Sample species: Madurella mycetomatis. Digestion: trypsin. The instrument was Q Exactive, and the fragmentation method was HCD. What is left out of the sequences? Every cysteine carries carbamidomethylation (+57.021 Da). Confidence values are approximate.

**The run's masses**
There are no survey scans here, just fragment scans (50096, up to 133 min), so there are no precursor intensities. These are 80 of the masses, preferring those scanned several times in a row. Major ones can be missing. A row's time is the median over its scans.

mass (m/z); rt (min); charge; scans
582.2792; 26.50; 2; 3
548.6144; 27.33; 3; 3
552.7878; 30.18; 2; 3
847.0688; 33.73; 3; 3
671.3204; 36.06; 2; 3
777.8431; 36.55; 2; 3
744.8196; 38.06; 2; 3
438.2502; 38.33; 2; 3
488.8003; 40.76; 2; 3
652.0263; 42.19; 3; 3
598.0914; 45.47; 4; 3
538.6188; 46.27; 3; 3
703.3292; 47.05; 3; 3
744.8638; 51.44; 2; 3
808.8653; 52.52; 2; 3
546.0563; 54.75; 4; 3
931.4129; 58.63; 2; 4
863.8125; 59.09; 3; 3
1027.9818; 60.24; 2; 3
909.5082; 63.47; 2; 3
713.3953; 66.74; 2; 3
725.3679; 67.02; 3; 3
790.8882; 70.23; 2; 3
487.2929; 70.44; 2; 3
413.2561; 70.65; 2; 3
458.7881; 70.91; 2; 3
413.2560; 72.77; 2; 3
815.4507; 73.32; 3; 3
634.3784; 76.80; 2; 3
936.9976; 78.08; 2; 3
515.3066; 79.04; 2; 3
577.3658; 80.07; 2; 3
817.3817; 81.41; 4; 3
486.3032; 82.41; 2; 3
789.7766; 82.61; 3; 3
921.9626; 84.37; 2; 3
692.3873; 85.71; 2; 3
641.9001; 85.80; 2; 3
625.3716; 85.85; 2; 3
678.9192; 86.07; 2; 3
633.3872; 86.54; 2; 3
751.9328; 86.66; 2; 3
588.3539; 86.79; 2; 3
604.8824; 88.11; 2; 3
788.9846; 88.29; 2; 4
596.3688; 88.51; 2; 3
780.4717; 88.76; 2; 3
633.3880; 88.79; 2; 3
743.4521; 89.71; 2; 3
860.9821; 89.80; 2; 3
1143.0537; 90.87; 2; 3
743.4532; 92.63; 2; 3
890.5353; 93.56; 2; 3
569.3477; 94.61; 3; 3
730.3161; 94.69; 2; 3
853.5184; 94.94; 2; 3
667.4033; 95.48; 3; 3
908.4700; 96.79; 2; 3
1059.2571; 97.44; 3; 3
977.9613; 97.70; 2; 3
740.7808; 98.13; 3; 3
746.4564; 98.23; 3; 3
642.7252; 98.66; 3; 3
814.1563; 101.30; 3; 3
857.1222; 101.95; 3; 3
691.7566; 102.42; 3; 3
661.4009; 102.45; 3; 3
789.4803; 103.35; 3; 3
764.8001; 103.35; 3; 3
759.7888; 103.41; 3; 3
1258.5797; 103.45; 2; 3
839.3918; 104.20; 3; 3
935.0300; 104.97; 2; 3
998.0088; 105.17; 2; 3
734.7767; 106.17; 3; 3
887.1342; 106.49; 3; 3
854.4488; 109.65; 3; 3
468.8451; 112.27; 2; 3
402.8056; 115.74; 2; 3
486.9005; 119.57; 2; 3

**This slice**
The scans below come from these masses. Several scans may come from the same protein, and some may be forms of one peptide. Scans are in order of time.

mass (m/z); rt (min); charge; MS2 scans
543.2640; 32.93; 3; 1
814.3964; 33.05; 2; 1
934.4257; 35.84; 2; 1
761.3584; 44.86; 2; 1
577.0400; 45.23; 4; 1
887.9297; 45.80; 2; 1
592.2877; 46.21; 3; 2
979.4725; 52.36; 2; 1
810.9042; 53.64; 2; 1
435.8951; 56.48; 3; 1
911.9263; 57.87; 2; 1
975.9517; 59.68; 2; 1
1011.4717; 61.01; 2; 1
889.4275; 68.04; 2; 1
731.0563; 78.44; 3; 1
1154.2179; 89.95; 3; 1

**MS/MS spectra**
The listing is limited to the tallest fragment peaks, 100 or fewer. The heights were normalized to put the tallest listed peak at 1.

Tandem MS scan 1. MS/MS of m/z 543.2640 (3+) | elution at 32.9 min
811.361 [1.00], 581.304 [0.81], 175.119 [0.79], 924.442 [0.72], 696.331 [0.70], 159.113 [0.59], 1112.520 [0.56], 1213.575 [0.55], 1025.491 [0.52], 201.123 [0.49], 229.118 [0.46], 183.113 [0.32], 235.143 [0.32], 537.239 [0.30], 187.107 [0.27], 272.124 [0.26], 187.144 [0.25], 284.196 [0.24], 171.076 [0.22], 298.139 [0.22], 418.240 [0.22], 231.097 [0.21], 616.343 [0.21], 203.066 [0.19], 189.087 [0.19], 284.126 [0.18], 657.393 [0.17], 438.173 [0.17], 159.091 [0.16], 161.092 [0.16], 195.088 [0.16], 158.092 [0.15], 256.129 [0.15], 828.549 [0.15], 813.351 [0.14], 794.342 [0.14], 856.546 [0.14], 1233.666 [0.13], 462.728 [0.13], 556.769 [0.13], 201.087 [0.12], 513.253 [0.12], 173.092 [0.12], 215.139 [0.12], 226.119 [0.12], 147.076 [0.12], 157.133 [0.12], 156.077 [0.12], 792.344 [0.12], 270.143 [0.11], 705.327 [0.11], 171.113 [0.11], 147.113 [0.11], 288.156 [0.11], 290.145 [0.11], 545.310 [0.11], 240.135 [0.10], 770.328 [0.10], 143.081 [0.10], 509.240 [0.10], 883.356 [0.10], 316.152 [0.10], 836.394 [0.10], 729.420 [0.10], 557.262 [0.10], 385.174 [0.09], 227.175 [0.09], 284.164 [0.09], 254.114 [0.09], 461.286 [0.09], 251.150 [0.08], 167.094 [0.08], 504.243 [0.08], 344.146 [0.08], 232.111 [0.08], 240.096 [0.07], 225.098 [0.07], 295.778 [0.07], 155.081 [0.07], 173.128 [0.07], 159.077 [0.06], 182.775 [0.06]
Peptide: IDSVTSTLDDYKDR [0.99]
From: Importin subunit beta-3 (MMYC01_207965, A0A175VUR9)
Fragment matches: y1 at 175.12; y2 at 290.15; y3 at 418.24; y4 at 581.30; y5 at 696.33; y6 at 811.36; y7 at 924.44; y7^2 at 462.73; y8 at 1025.49; y8^2 at 513.25; y9 at 1112.52; y9^2 at 556.77; y10 at 1213.58; b2 at 229.12; b3 at 316.15; y1-17 at 158.09; y6-17 at 794.34; y8-18^2 at 504.24; b3-18 at 298.14; a2 at 201.12; a3 at 288.16; int(SV-28) at 159.11; int(TS-28) at 161.09; int(TS-18) at 171.08; int(SV) at 187.11; int(TL-28) at 187.14; int(TS) at 189.09; int(DS) at 203.07; int(TL) at 215.14; int(LDD) at 344.15

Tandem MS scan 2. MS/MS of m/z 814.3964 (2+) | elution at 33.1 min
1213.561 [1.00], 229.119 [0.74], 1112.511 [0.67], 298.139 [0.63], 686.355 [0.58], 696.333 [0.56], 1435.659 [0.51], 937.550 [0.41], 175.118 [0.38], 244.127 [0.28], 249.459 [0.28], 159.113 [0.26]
Same neutral mass as scan 1, at another charge and at about the same time. Shared peaks include scan 1's b2, y1, y5, y9 and y10.
Peptide: IDSVTSTLDDYKDR [0.90]
From: Importin subunit beta-3 (MMYC01_207965, A0A175VUR9)
Fragment matches: y1 at 175.12; y5 at 696.33; y9 at 1112.51; y10 at 1213.56; b2 at 229.12; b3-18 at 298.14; b13-18 at 1435.66; int(KD) at 244.13

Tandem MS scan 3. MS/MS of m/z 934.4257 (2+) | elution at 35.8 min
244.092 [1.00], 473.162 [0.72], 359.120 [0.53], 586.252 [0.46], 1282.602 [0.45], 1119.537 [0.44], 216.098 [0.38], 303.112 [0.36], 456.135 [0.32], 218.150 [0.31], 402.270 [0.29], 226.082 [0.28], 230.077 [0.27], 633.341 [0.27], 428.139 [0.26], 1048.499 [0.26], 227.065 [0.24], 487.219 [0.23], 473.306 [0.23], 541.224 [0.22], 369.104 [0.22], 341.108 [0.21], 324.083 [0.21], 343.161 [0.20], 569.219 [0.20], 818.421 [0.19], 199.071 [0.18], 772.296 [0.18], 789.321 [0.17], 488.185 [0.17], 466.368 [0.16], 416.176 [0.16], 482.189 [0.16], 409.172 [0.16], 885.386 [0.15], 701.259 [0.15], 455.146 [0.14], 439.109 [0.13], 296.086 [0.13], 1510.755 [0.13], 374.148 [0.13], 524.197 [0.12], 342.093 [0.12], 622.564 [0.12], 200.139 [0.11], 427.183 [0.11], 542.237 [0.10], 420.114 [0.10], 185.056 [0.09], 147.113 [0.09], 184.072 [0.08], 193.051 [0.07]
Peptide: NEDNIYATENACAAIAK [0.99]
From: Importin subunit beta-3 (MMYC01_207965, A0A175VUR9)
Fragment matches: y1 at 147.11; y2 at 218.15; y4 at 402.27; y5 at 473.31; y6 at 633.34; y8 at 818.42; y10 at 1048.50; y11 at 1119.54; y12 at 1282.60; b2 at 244.09; b3 at 359.12; b4 at 473.16; b5 at 586.25; y2-18 at 200.14; b2-18 at 226.08; b2-17 at 227.07; b3-18 at 341.11; b3-17 at 342.09; b4-18 at 455.15; b4-17 at 456.14; b5-17 at 569.22; a2 at 216.10; int(DN) at 230.08; int(ACA) at 303.11; int(DNI) at 343.16; int(ACAA) at 374.15; int(ATEN) at 416.18

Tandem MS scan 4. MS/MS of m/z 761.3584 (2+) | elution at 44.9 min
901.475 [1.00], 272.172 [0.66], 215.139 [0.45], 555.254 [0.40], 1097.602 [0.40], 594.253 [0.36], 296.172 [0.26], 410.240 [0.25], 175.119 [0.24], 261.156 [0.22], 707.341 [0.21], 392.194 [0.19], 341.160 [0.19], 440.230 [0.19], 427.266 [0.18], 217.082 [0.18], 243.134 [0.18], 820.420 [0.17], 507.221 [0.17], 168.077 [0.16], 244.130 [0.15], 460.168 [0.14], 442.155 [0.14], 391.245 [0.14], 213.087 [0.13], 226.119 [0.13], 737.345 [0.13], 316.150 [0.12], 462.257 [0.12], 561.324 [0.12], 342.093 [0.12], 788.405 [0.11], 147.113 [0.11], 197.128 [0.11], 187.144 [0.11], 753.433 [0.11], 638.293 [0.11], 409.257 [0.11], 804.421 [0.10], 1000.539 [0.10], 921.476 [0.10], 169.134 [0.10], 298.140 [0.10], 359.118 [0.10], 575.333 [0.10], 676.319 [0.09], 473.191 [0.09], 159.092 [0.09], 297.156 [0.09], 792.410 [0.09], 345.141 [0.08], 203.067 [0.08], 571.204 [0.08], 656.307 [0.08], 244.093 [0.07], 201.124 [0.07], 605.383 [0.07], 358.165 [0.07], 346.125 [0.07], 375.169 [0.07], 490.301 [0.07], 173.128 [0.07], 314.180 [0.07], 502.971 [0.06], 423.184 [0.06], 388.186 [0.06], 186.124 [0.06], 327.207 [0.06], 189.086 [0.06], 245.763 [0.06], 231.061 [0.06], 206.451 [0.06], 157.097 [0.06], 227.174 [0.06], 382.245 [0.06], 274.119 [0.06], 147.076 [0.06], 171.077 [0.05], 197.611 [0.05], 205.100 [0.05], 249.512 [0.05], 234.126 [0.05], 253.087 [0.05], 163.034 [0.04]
Peptide: IEDDQTLLSDMNK [0.99]
From: Importin subunit beta-3 (MMYC01_207965, A0A175VUR9)
Fragment matches: y1 at 147.11; y2 at 261.16; y3 at 392.19; y4 at 507.22; y5 at 594.25; y6 at 707.34; y7 at 820.42; y8 at 921.48; b2 at 243.13; b3 at 358.17; b4 at 473.19; y2-17 at 244.13; y3-17 at 375.17; a2 at 215.14; int(LSD-18) at 298.14; int(LSD) at 316.15; int(DQT) at 345.14; int(DDQ) at 359.12; int(DDQT) at 460.17

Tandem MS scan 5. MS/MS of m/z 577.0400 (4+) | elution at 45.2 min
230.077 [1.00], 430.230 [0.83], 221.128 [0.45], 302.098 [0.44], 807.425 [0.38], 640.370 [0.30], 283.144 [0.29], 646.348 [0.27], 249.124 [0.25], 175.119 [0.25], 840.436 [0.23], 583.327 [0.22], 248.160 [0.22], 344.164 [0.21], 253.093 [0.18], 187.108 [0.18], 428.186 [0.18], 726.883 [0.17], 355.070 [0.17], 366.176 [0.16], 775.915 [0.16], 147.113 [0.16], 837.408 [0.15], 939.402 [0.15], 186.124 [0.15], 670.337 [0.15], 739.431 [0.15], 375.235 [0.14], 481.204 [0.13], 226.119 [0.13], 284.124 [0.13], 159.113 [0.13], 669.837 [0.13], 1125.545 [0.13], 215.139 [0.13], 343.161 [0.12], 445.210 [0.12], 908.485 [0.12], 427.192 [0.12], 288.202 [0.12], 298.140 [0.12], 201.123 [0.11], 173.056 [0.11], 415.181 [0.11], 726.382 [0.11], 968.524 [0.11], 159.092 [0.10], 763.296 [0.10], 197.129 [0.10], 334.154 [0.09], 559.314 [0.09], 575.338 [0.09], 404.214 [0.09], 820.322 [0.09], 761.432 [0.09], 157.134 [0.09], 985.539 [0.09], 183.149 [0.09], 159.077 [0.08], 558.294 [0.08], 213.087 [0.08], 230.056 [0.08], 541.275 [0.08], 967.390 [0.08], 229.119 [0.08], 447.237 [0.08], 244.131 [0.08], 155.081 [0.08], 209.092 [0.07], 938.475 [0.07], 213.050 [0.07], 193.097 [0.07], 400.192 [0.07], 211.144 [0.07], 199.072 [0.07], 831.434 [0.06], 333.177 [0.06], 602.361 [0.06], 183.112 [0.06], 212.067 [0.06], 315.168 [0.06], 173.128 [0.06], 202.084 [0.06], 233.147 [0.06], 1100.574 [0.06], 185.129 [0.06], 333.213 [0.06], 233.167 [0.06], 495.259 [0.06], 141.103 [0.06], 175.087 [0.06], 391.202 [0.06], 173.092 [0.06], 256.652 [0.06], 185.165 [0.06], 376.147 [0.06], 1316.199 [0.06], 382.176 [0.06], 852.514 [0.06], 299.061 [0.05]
Peptide: FYESVEVIGRPCLGDAHLSR [0.90]
From: Importin subunit beta-3 (MMYC01_207965, A0A175VUR9)
Fragment matches: y1 at 175.12; y3 at 375.24; y4^2 at 256.65; y5 at 583.33; y10 at 1125.55; y12^2 at 669.84; y13^2 at 726.38; y14^2 at 775.92; y15^2 at 840.44; y15-18^2 at 831.43; a2 at 283.14; y12^2 M+1 at 670.34; y13^2 M+1 at 726.88

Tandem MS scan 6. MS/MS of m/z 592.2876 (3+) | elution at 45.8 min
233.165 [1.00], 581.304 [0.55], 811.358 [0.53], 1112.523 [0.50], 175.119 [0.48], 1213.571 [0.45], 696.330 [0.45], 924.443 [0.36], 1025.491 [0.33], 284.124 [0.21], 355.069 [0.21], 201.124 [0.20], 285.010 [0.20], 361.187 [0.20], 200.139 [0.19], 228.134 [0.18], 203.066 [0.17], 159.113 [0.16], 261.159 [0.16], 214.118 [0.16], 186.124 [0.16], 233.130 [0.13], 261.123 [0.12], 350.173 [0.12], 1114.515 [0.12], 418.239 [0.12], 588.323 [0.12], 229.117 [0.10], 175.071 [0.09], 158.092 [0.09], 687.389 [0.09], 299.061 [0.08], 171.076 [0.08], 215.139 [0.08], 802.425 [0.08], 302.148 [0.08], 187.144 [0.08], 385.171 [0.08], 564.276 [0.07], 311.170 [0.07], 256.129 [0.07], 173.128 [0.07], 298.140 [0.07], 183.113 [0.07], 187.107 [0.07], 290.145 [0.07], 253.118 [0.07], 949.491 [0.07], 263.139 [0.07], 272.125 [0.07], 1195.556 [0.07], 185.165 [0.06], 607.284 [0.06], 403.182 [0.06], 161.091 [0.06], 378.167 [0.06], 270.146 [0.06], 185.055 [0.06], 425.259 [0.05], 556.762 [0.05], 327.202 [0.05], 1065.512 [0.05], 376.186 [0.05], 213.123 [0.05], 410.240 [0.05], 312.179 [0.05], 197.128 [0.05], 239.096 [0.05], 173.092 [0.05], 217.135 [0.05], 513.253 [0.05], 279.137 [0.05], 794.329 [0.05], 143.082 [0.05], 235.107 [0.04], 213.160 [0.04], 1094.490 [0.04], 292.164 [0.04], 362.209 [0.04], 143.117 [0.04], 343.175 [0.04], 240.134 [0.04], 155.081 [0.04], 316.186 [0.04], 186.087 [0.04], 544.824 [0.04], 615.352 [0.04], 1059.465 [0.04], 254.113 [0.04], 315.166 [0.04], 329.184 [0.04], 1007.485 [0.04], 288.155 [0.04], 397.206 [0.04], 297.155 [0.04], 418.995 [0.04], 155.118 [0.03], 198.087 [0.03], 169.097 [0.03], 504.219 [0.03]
Against scan 2, this peptide measures about 147.06 Da heavier. Shared peaks include that scan's y1, y5, y9 and y10. Shifted by that mass: that scan's b2 to 376.19 (b3 here).
Peptide: FIDSVTSTLDDYKDR [0.99]
From: Importin subunit beta-3 (MMYC01_207965, A0A175VUR9)
Fragment matches: y1 at 175.12; y2 at 290.15; y3 at 418.24; y4 at 581.30; y5 at 696.33; y6 at 811.36; y7 at 924.44; y8 at 1025.49; y8^2 at 513.25; y9 at 1112.52; y9^2 at 556.76; y10 at 1213.57; y10^2 at 607.28; b2 at 261.16; b3 at 376.19; y1-17 at 158.09; y4-17 at 564.28; y6-17 at 794.33; y8-18 at 1007.49; y10-18 at 1195.56; a2 at 233.17; int(SV-28) at 159.11; int(SV-18) at 169.10; int(VT-28) at 173.13; int(DS-28) at 175.07; int(VT-18) at 183.11; int(DS-18) at 185.06; int(SV) at 187.11; int(TL-28) at 187.14; int(TL-18) at 197.13; int(VT) at 201.12; int(DS) at 203.07; int(TL) at 215.14; int(ID) at 229.12; int(SVT-18) at 270.15; int(SVT) at 288.16; int(YK) at 292.16; int(DSVT) at 403.18
Probably mixed in: NACGSGYDFDVYLHR/3 at m/z 591.93, with b2 at 186.09; y2 at 312.18; y3 at 425.26; y4 at 588.32; y5 at 687.39; y6 at 802.43; y7 at 949.49

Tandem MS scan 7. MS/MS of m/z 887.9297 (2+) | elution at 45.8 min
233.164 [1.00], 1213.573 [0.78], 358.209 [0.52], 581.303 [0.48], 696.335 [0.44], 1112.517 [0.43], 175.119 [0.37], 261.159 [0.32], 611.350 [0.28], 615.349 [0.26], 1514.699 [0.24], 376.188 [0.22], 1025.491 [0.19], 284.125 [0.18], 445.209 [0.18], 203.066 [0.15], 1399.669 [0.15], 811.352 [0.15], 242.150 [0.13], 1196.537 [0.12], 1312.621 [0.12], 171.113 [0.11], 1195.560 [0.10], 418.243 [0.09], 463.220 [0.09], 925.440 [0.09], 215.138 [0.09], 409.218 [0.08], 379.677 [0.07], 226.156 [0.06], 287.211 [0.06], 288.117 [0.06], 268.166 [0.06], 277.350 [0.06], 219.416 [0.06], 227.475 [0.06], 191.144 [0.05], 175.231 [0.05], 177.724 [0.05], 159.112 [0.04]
Same neutral mass as scan 6, at another charge and at about the same time. Shared peaks include that scan's y1, y3, y4, y5, y6, y8, y9 and y10.
Peptide: FIDSVTSTLDDYKDR [0.99]
From: Importin subunit beta-3 (MMYC01_207965, A0A175VUR9)
Fragment matches: y1 at 175.12; y3 at 418.24; y4 at 581.30; y5 at 696.34; y6 at 811.35; y8 at 1025.49; y9 at 1112.52; y10 at 1213.57; y11 at 1312.62; y12 at 1399.67; y13 at 1514.70; b2 at 261.16; b3 at 376.19; b4 at 463.22; y10-18 at 1195.56; y10-17 at 1196.54; b4-18 at 445.21; a2 at 233.16; int(DS) at 203.07; int(TL) at 215.14

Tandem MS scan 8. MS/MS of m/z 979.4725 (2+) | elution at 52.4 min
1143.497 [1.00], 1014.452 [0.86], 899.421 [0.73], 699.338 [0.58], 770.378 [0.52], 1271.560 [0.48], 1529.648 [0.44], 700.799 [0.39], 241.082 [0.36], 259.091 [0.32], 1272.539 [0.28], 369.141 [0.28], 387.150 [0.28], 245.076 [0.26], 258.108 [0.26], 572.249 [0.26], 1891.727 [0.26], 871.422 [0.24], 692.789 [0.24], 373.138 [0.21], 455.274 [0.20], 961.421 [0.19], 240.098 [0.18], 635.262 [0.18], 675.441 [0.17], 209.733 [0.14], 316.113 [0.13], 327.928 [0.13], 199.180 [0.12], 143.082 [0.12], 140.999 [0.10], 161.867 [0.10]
Peptide: RGVAAEDAEDEQEELLIA [0.99]
From: Importin subunit beta-3 (MMYC01_207965, A0A175VUR9)
Fragment matches: b5 at 455.27; b7 at 699.34; b8 at 770.38; b9 at 899.42; b10 at 1014.45; b11 at 1143.50; b11^2 at 572.25; b12 at 1271.56; b13^2 at 700.80; b14 at 1529.65; int(AA) at 143.08; int(EQ-18) at 240.10; int(EE-18) at 241.08; int(ED) at 245.08; int(EQ) at 258.11; int(EE) at 259.09; int(AED) at 316.11; int(EQE-18) at 369.14; int(DEQ) at 373.14; int(EQE) at 387.15

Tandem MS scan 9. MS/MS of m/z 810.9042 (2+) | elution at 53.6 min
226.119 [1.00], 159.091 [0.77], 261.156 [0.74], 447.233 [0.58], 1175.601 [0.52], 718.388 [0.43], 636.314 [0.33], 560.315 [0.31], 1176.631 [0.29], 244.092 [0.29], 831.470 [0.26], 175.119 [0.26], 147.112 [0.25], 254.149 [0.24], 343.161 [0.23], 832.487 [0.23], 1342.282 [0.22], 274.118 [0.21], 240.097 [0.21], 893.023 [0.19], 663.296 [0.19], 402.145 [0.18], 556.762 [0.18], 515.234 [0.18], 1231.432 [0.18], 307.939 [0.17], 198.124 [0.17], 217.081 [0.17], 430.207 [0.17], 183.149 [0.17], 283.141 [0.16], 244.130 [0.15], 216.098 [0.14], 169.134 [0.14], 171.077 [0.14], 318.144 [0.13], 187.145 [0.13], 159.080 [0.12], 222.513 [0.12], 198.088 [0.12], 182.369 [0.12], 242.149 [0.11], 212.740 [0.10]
Peptide: YGPQSEQLASLWNK [0.99]
From: Importin subunit beta-3 (MMYC01_207965, A0A175VUR9)
Fragment matches: y1 at 147.11; y2 at 261.16; y3 at 447.23; y4 at 560.32; y6 at 718.39; y7 at 831.47; y10 at 1175.60; b3 at 318.14; y2-17 at 244.13; y3-17 at 430.21; int(QS-18) at 198.09; int(PQ-28) at 198.12; int(QS) at 216.10; int(SE) at 217.08; int(PQ) at 226.12; int(QL) at 242.15; int(GPQ) at 283.14; immonium W at 159.09

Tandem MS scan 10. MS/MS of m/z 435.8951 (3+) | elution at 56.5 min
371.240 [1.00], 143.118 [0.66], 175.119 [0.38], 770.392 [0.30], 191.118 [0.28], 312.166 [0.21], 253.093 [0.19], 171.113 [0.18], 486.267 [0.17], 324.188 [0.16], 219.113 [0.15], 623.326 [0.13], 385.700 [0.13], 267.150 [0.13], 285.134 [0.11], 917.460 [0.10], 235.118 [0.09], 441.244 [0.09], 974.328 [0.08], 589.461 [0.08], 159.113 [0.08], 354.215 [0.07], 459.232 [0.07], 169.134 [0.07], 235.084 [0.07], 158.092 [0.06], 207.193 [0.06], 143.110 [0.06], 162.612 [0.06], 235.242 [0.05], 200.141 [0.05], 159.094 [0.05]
Peptide: GLAFFFHDPVR [0.99]
From: Importin subunit beta-3 (MMYC01_207965, A0A175VUR9)
Fragment matches: y1 at 175.12; y3 at 371.24; y4 at 486.27; y5 at 623.33; y5^2 at 312.17; y6 at 770.39; y6^2 at 385.70; y7 at 917.46; y7^2 at 459.23; b2 at 171.11; y1-17 at 158.09; y3-17 at 354.22; a2 at 143.12; int(AF-28) at 191.12; int(AF) at 219.11; int(HD) at 253.09; int(FH) at 285.13

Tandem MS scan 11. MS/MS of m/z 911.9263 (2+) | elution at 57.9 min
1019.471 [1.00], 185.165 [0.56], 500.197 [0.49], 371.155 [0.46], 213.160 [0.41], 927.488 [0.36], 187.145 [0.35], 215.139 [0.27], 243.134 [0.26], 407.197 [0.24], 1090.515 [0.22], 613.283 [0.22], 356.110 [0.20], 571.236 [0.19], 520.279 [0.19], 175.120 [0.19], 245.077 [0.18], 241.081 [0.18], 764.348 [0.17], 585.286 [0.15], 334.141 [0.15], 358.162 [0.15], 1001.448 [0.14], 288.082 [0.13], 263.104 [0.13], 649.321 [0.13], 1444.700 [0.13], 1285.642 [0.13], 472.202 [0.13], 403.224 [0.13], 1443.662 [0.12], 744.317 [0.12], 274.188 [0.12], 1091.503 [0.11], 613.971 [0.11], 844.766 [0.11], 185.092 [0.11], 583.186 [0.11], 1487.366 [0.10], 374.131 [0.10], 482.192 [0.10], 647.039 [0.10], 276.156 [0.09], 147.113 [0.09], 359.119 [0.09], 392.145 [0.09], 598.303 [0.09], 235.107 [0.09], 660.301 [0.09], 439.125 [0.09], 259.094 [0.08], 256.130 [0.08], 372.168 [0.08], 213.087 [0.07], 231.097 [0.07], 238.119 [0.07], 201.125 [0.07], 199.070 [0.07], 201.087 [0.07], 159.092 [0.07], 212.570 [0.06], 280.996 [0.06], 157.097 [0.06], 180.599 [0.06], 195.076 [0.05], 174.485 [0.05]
Peptide: VLEEDFAPSADEIMEK [0.99]
From: Importin subunit beta-3 (MMYC01_207965, A0A175VUR9)
Fragment matches: y1 at 147.11; y2 at 276.16; y3 at 407.20; y4 at 520.28; y5 at 649.32; y6 at 764.35; y9 at 1019.47; y10 at 1090.52; b2 at 213.16; y9-18 at 1001.45; a2 at 185.17; int(APS-18) at 238.12; int(APS) at 256.13; int(DFA) at 334.14; int(DEI) at 358.16; int(PSAD) at 371.16; int(EDF) at 392.15; int(PSADE) at 500.20; int(PSADEI) at 613.28

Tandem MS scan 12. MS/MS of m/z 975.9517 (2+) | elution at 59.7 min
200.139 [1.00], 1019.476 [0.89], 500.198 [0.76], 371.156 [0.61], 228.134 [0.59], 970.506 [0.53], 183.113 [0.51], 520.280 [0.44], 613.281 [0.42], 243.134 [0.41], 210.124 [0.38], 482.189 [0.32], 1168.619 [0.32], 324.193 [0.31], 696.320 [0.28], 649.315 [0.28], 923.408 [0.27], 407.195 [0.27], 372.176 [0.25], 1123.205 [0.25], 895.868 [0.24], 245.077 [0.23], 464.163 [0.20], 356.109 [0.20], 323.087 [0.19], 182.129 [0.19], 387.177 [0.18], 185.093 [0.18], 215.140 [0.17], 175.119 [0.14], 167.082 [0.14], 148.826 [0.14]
Relative to scan 11, this peptide measures about 128.05 Da heavier. Shared peaks include scan 11's y3, y4, y5 and y9.
Peptide: QVLEEDFAPSADEIMEK [0.90]
From: Importin subunit beta-3 (MMYC01_207965, A0A175VUR9)
Fragment matches: y3 at 407.20; y4 at 520.28; y5 at 649.32; y9 at 1019.48; b2 at 228.13; b2-18 at 210.12; b3-17 at 324.19; b6-18 at 696.32; a2 at 200.14; int(PSAD) at 371.16; int(LEE) at 372.18; int(PSADE) at 500.20; int(PSADEI) at 613.28

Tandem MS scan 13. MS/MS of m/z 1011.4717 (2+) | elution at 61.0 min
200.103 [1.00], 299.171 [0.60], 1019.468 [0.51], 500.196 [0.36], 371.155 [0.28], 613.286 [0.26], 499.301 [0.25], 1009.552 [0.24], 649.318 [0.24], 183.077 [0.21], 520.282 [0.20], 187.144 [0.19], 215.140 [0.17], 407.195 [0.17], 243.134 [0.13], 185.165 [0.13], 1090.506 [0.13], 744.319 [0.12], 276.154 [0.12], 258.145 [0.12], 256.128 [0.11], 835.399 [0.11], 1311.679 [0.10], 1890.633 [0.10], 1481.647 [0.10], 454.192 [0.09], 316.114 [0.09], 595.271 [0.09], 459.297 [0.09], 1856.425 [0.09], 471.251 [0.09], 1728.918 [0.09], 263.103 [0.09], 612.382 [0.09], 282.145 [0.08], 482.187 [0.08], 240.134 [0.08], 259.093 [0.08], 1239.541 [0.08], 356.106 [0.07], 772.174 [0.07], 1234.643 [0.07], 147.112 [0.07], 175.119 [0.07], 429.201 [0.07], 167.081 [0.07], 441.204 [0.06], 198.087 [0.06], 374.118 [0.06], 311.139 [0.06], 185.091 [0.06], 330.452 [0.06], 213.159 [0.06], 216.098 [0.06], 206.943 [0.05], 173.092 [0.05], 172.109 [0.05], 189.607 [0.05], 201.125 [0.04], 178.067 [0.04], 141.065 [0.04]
Against scan 12, this peptide measures about 71.04 Da heavier. The peaks in common include scan 12's y3, y4, y5 and y9. Moved by the same mass: scan 12's b2 to 299.17 (b3 here).
Peptide: AQVLEEDFAPSADEIMEK [0.99]
From: Importin subunit beta-3 (MMYC01_207965, A0A175VUR9)
Fragment matches: y1 at 147.11; y2 at 276.15; y3 at 407.20; y4 at 520.28; y5 at 649.32; y9 at 1019.47; y10 at 1090.51; y13 at 1481.65; b2 at 200.10; b3 at 299.17; y2-18 at 258.15; b2-17 at 183.08; b3-17 at 282.15; a2 at 172.11; int(PS-18) at 167.08; int(PS) at 185.09; int(VL-28) at 185.17; int(VL) at 213.16; int(LE-28) at 215.14; int(LE) at 243.13; int(APS) at 256.13; int(EE) at 259.09; int(DF) at 263.10; int(ADE) at 316.11; int(EED-18) at 356.11; int(PSAD) at 371.16; int(EED) at 374.12; int(PSADE) at 500.20; int(PSADEI) at 613.29

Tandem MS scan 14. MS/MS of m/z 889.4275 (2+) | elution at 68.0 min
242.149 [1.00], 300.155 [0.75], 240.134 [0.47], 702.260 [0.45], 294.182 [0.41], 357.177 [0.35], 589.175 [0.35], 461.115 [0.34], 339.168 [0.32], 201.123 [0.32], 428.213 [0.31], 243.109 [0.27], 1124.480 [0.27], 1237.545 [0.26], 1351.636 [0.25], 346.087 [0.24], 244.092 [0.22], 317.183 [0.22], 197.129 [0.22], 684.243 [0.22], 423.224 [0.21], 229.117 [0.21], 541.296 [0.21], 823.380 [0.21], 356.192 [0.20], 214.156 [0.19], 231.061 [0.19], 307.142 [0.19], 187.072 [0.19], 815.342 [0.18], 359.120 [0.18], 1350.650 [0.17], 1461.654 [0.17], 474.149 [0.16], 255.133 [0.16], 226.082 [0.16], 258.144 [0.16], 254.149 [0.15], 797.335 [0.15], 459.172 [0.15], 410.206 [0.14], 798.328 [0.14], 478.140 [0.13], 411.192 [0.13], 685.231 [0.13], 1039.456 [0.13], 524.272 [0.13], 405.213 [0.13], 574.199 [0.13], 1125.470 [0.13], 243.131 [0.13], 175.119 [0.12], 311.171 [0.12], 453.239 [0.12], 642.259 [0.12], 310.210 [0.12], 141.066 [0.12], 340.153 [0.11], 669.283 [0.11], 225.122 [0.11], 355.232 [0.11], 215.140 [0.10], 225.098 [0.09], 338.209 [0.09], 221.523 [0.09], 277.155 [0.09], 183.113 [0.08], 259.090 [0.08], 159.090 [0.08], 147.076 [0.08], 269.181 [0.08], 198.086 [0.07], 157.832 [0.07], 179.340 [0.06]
Peptide: ADIQLLDDDDQIEKF [0.99]
From: Importin subunit beta-3 (MMYC01_207965, A0A175VUR9)
Fragment matches: y2 at 294.18; y3 at 423.22; y9 at 1124.48; y10 at 1237.55; y11 at 1350.65; b2 at 187.07; b3 at 300.16; b4 at 428.21; b5 at 541.30; y2-17 at 277.16; y3-18 at 405.21; y12-17 at 1461.65; b4-18 at 410.21; b4-17 at 411.19; b5-17 at 524.27; int(DDD) at 346.09; int(IQL) at 355.23; int(DIQ) at 357.18; int(DDQ) at 359.12; int(LDDD) at 459.17; int(DDDD) at 461.12; int(DDDQ) at 474.15

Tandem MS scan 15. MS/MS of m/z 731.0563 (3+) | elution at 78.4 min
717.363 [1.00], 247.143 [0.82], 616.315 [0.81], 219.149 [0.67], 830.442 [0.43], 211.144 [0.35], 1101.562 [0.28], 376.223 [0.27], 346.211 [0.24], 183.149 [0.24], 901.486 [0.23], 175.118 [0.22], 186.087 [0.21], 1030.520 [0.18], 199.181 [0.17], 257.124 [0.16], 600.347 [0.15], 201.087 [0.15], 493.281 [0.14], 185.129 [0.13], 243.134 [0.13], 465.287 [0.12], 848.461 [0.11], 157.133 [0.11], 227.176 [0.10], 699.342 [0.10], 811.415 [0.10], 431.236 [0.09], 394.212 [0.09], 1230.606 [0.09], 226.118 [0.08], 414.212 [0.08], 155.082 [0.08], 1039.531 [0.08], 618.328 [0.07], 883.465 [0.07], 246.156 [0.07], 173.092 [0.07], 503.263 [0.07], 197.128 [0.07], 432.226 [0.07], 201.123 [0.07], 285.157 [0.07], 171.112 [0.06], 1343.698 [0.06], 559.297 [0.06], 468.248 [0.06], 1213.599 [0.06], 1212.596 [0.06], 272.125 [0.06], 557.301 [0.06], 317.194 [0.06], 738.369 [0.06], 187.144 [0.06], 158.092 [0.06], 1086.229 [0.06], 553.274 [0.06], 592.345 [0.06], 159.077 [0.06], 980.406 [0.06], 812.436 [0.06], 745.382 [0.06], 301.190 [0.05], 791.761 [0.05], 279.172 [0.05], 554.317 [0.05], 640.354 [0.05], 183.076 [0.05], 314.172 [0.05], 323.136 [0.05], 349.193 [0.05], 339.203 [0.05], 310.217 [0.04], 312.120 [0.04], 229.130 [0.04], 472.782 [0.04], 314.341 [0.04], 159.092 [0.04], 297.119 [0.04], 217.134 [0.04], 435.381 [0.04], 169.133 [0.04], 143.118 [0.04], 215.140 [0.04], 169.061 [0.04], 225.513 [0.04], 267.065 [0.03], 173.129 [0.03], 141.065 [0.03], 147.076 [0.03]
Peptide: VFVFVGQALEAEALTGQNAAR [0.99]
From: Importin subunit beta-3 (MMYC01_207965, A0A175VUR9)
Fragment matches: y1 at 175.12; y2 at 246.16; y3 at 317.19; y4 at 431.24; y5 at 559.30; y6 at 616.32; y7 at 717.36; y8 at 830.44; y9 at 901.49; y10 at 1030.52; y11 at 1101.56; y12 at 1230.61; y13 at 1343.70; b2 at 247.14; b3 at 346.21; b4 at 493.28; b5 at 592.35; b8 at 848.46; y1-17 at 158.09; y4-17 at 414.21; y7-18 at 699.34; y8-18 at 812.44; y9-18 at 883.47; y12-18 at 1212.60; b2-18 at 229.13; a2 at 219.15; a4 at 465.29; int(TG-18) at 141.07; int(AL-28) at 157.13; int(TG) at 159.08; int(EA-28) at 173.09; int(EA-18) at 183.08; int(AL) at 185.13; int(GQ) at 186.09; int(LT-28) at 187.14; int(LT-18) at 197.13; int(EA) at 201.09; int(LT) at 215.14; int(LE) at 243.13; int(GQA) at 257.12; int(AEA) at 272.13; int(VGQ) at 285.16; int(ALE) at 314.17; int(FVF) at 394.21; int(FVGQ) at 432.23; y12-18 M+1 at 1213.60

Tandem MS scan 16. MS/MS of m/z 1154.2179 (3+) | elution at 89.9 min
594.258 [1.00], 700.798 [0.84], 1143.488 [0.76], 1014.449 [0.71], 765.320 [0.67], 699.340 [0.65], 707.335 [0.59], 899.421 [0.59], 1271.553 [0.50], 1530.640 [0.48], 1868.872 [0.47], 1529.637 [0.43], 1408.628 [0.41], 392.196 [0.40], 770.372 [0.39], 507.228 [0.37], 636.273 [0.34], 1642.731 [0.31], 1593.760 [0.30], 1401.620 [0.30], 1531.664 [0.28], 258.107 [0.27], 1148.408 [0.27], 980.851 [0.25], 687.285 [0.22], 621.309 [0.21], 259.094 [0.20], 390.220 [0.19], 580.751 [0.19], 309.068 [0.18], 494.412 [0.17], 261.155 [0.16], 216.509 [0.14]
Compared with scan 8, this peptide measures about 1502.70 Da heavier. Shared peaks include scan 8's b7, b8, b9, b10, b11, b12, b13^2 and b14.
Peptide: RGVAAEDAEDEQEELLIAIEDDQTLLSDMNK [0.99]
From: Importin subunit beta-3 (MMYC01_207965, A0A175VUR9)
Fragment matches: y2 at 261.16; y3 at 392.20; y4 at 507.23; y5 at 594.26; y6 at 707.34; y12 at 1408.63; b7 at 699.34; b8 at 770.37; b9 at 899.42; b10 at 1014.45; b11 at 1143.49; b12 at 1271.55; b12^2 at 636.27; b13^2 at 700.80; b14 at 1529.64; b14^2 at 765.32; b15 at 1642.73; b17 at 1868.87; int(EQ) at 258.11; int(EE) at 259.09; b14 M+1 at 1530.64

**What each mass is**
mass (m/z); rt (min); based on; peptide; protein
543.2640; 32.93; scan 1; IDSVTSTLDDYKDR; Importin subunit beta-3 (A0A175VUR9)
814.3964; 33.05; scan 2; IDSVTSTLDDYKDR; Importin subunit beta-3 (A0A175VUR9)
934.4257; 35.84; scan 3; NEDNIYATENACAAIAK; Importin subunit beta-3 (A0A175VUR9)
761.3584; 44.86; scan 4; IEDDQTLLSDMNK; Importin subunit beta-3 (A0A175VUR9)
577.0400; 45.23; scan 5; FYESVEVIGRPCLGDAHLSR; Importin subunit beta-3 (A0A175VUR9)
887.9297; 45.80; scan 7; FIDSVTSTLDDYKDR; Importin subunit beta-3 (A0A175VUR9)
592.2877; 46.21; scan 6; FIDSVTSTLDDYKDR; Importin subunit beta-3 (A0A175VUR9)
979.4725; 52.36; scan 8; RGVAAEDAEDEQEELLIA; Importin subunit beta-3 (A0A175VUR9)
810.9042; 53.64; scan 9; YGPQSEQLASLWNK; Importin subunit beta-3 (A0A175VUR9)
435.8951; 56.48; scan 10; GLAFFFHDPVR; Importin subunit beta-3 (A0A175VUR9)
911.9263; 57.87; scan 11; VLEEDFAPSADEIMEK; Importin subunit beta-3 (A0A175VUR9)
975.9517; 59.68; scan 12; QVLEEDFAPSADEIMEK; Importin subunit beta-3 (A0A175VUR9)
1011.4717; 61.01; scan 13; AQVLEEDFAPSADEIMEK; Importin subunit beta-3 (A0A175VUR9)
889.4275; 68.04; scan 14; ADIQLLDDDDQIEKF; Importin subunit beta-3 (A0A175VUR9)
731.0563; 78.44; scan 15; VFVFVGQALEAEALTGQNAAR; Importin subunit beta-3 (A0A175VUR9)
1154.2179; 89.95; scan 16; RGVAAEDAEDEQEELLIAIEDDQTLLSDMNK; Importin subunit beta-3 (A0A175VUR9)

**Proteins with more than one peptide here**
- Scans 1, 2, 3, 4, 5, 6, 7, 8, 9, 10, 11, 12, 13, 14, 15 and 16: 14 peptides of Importin subunit beta-3 (MMYC01_207965, A0A175VUR9). These scans cover residues 638-652, 689-706, 711-721, 739-752, 777-811, 820-850, 967-983 and 1040-1060 of its 1097 residues.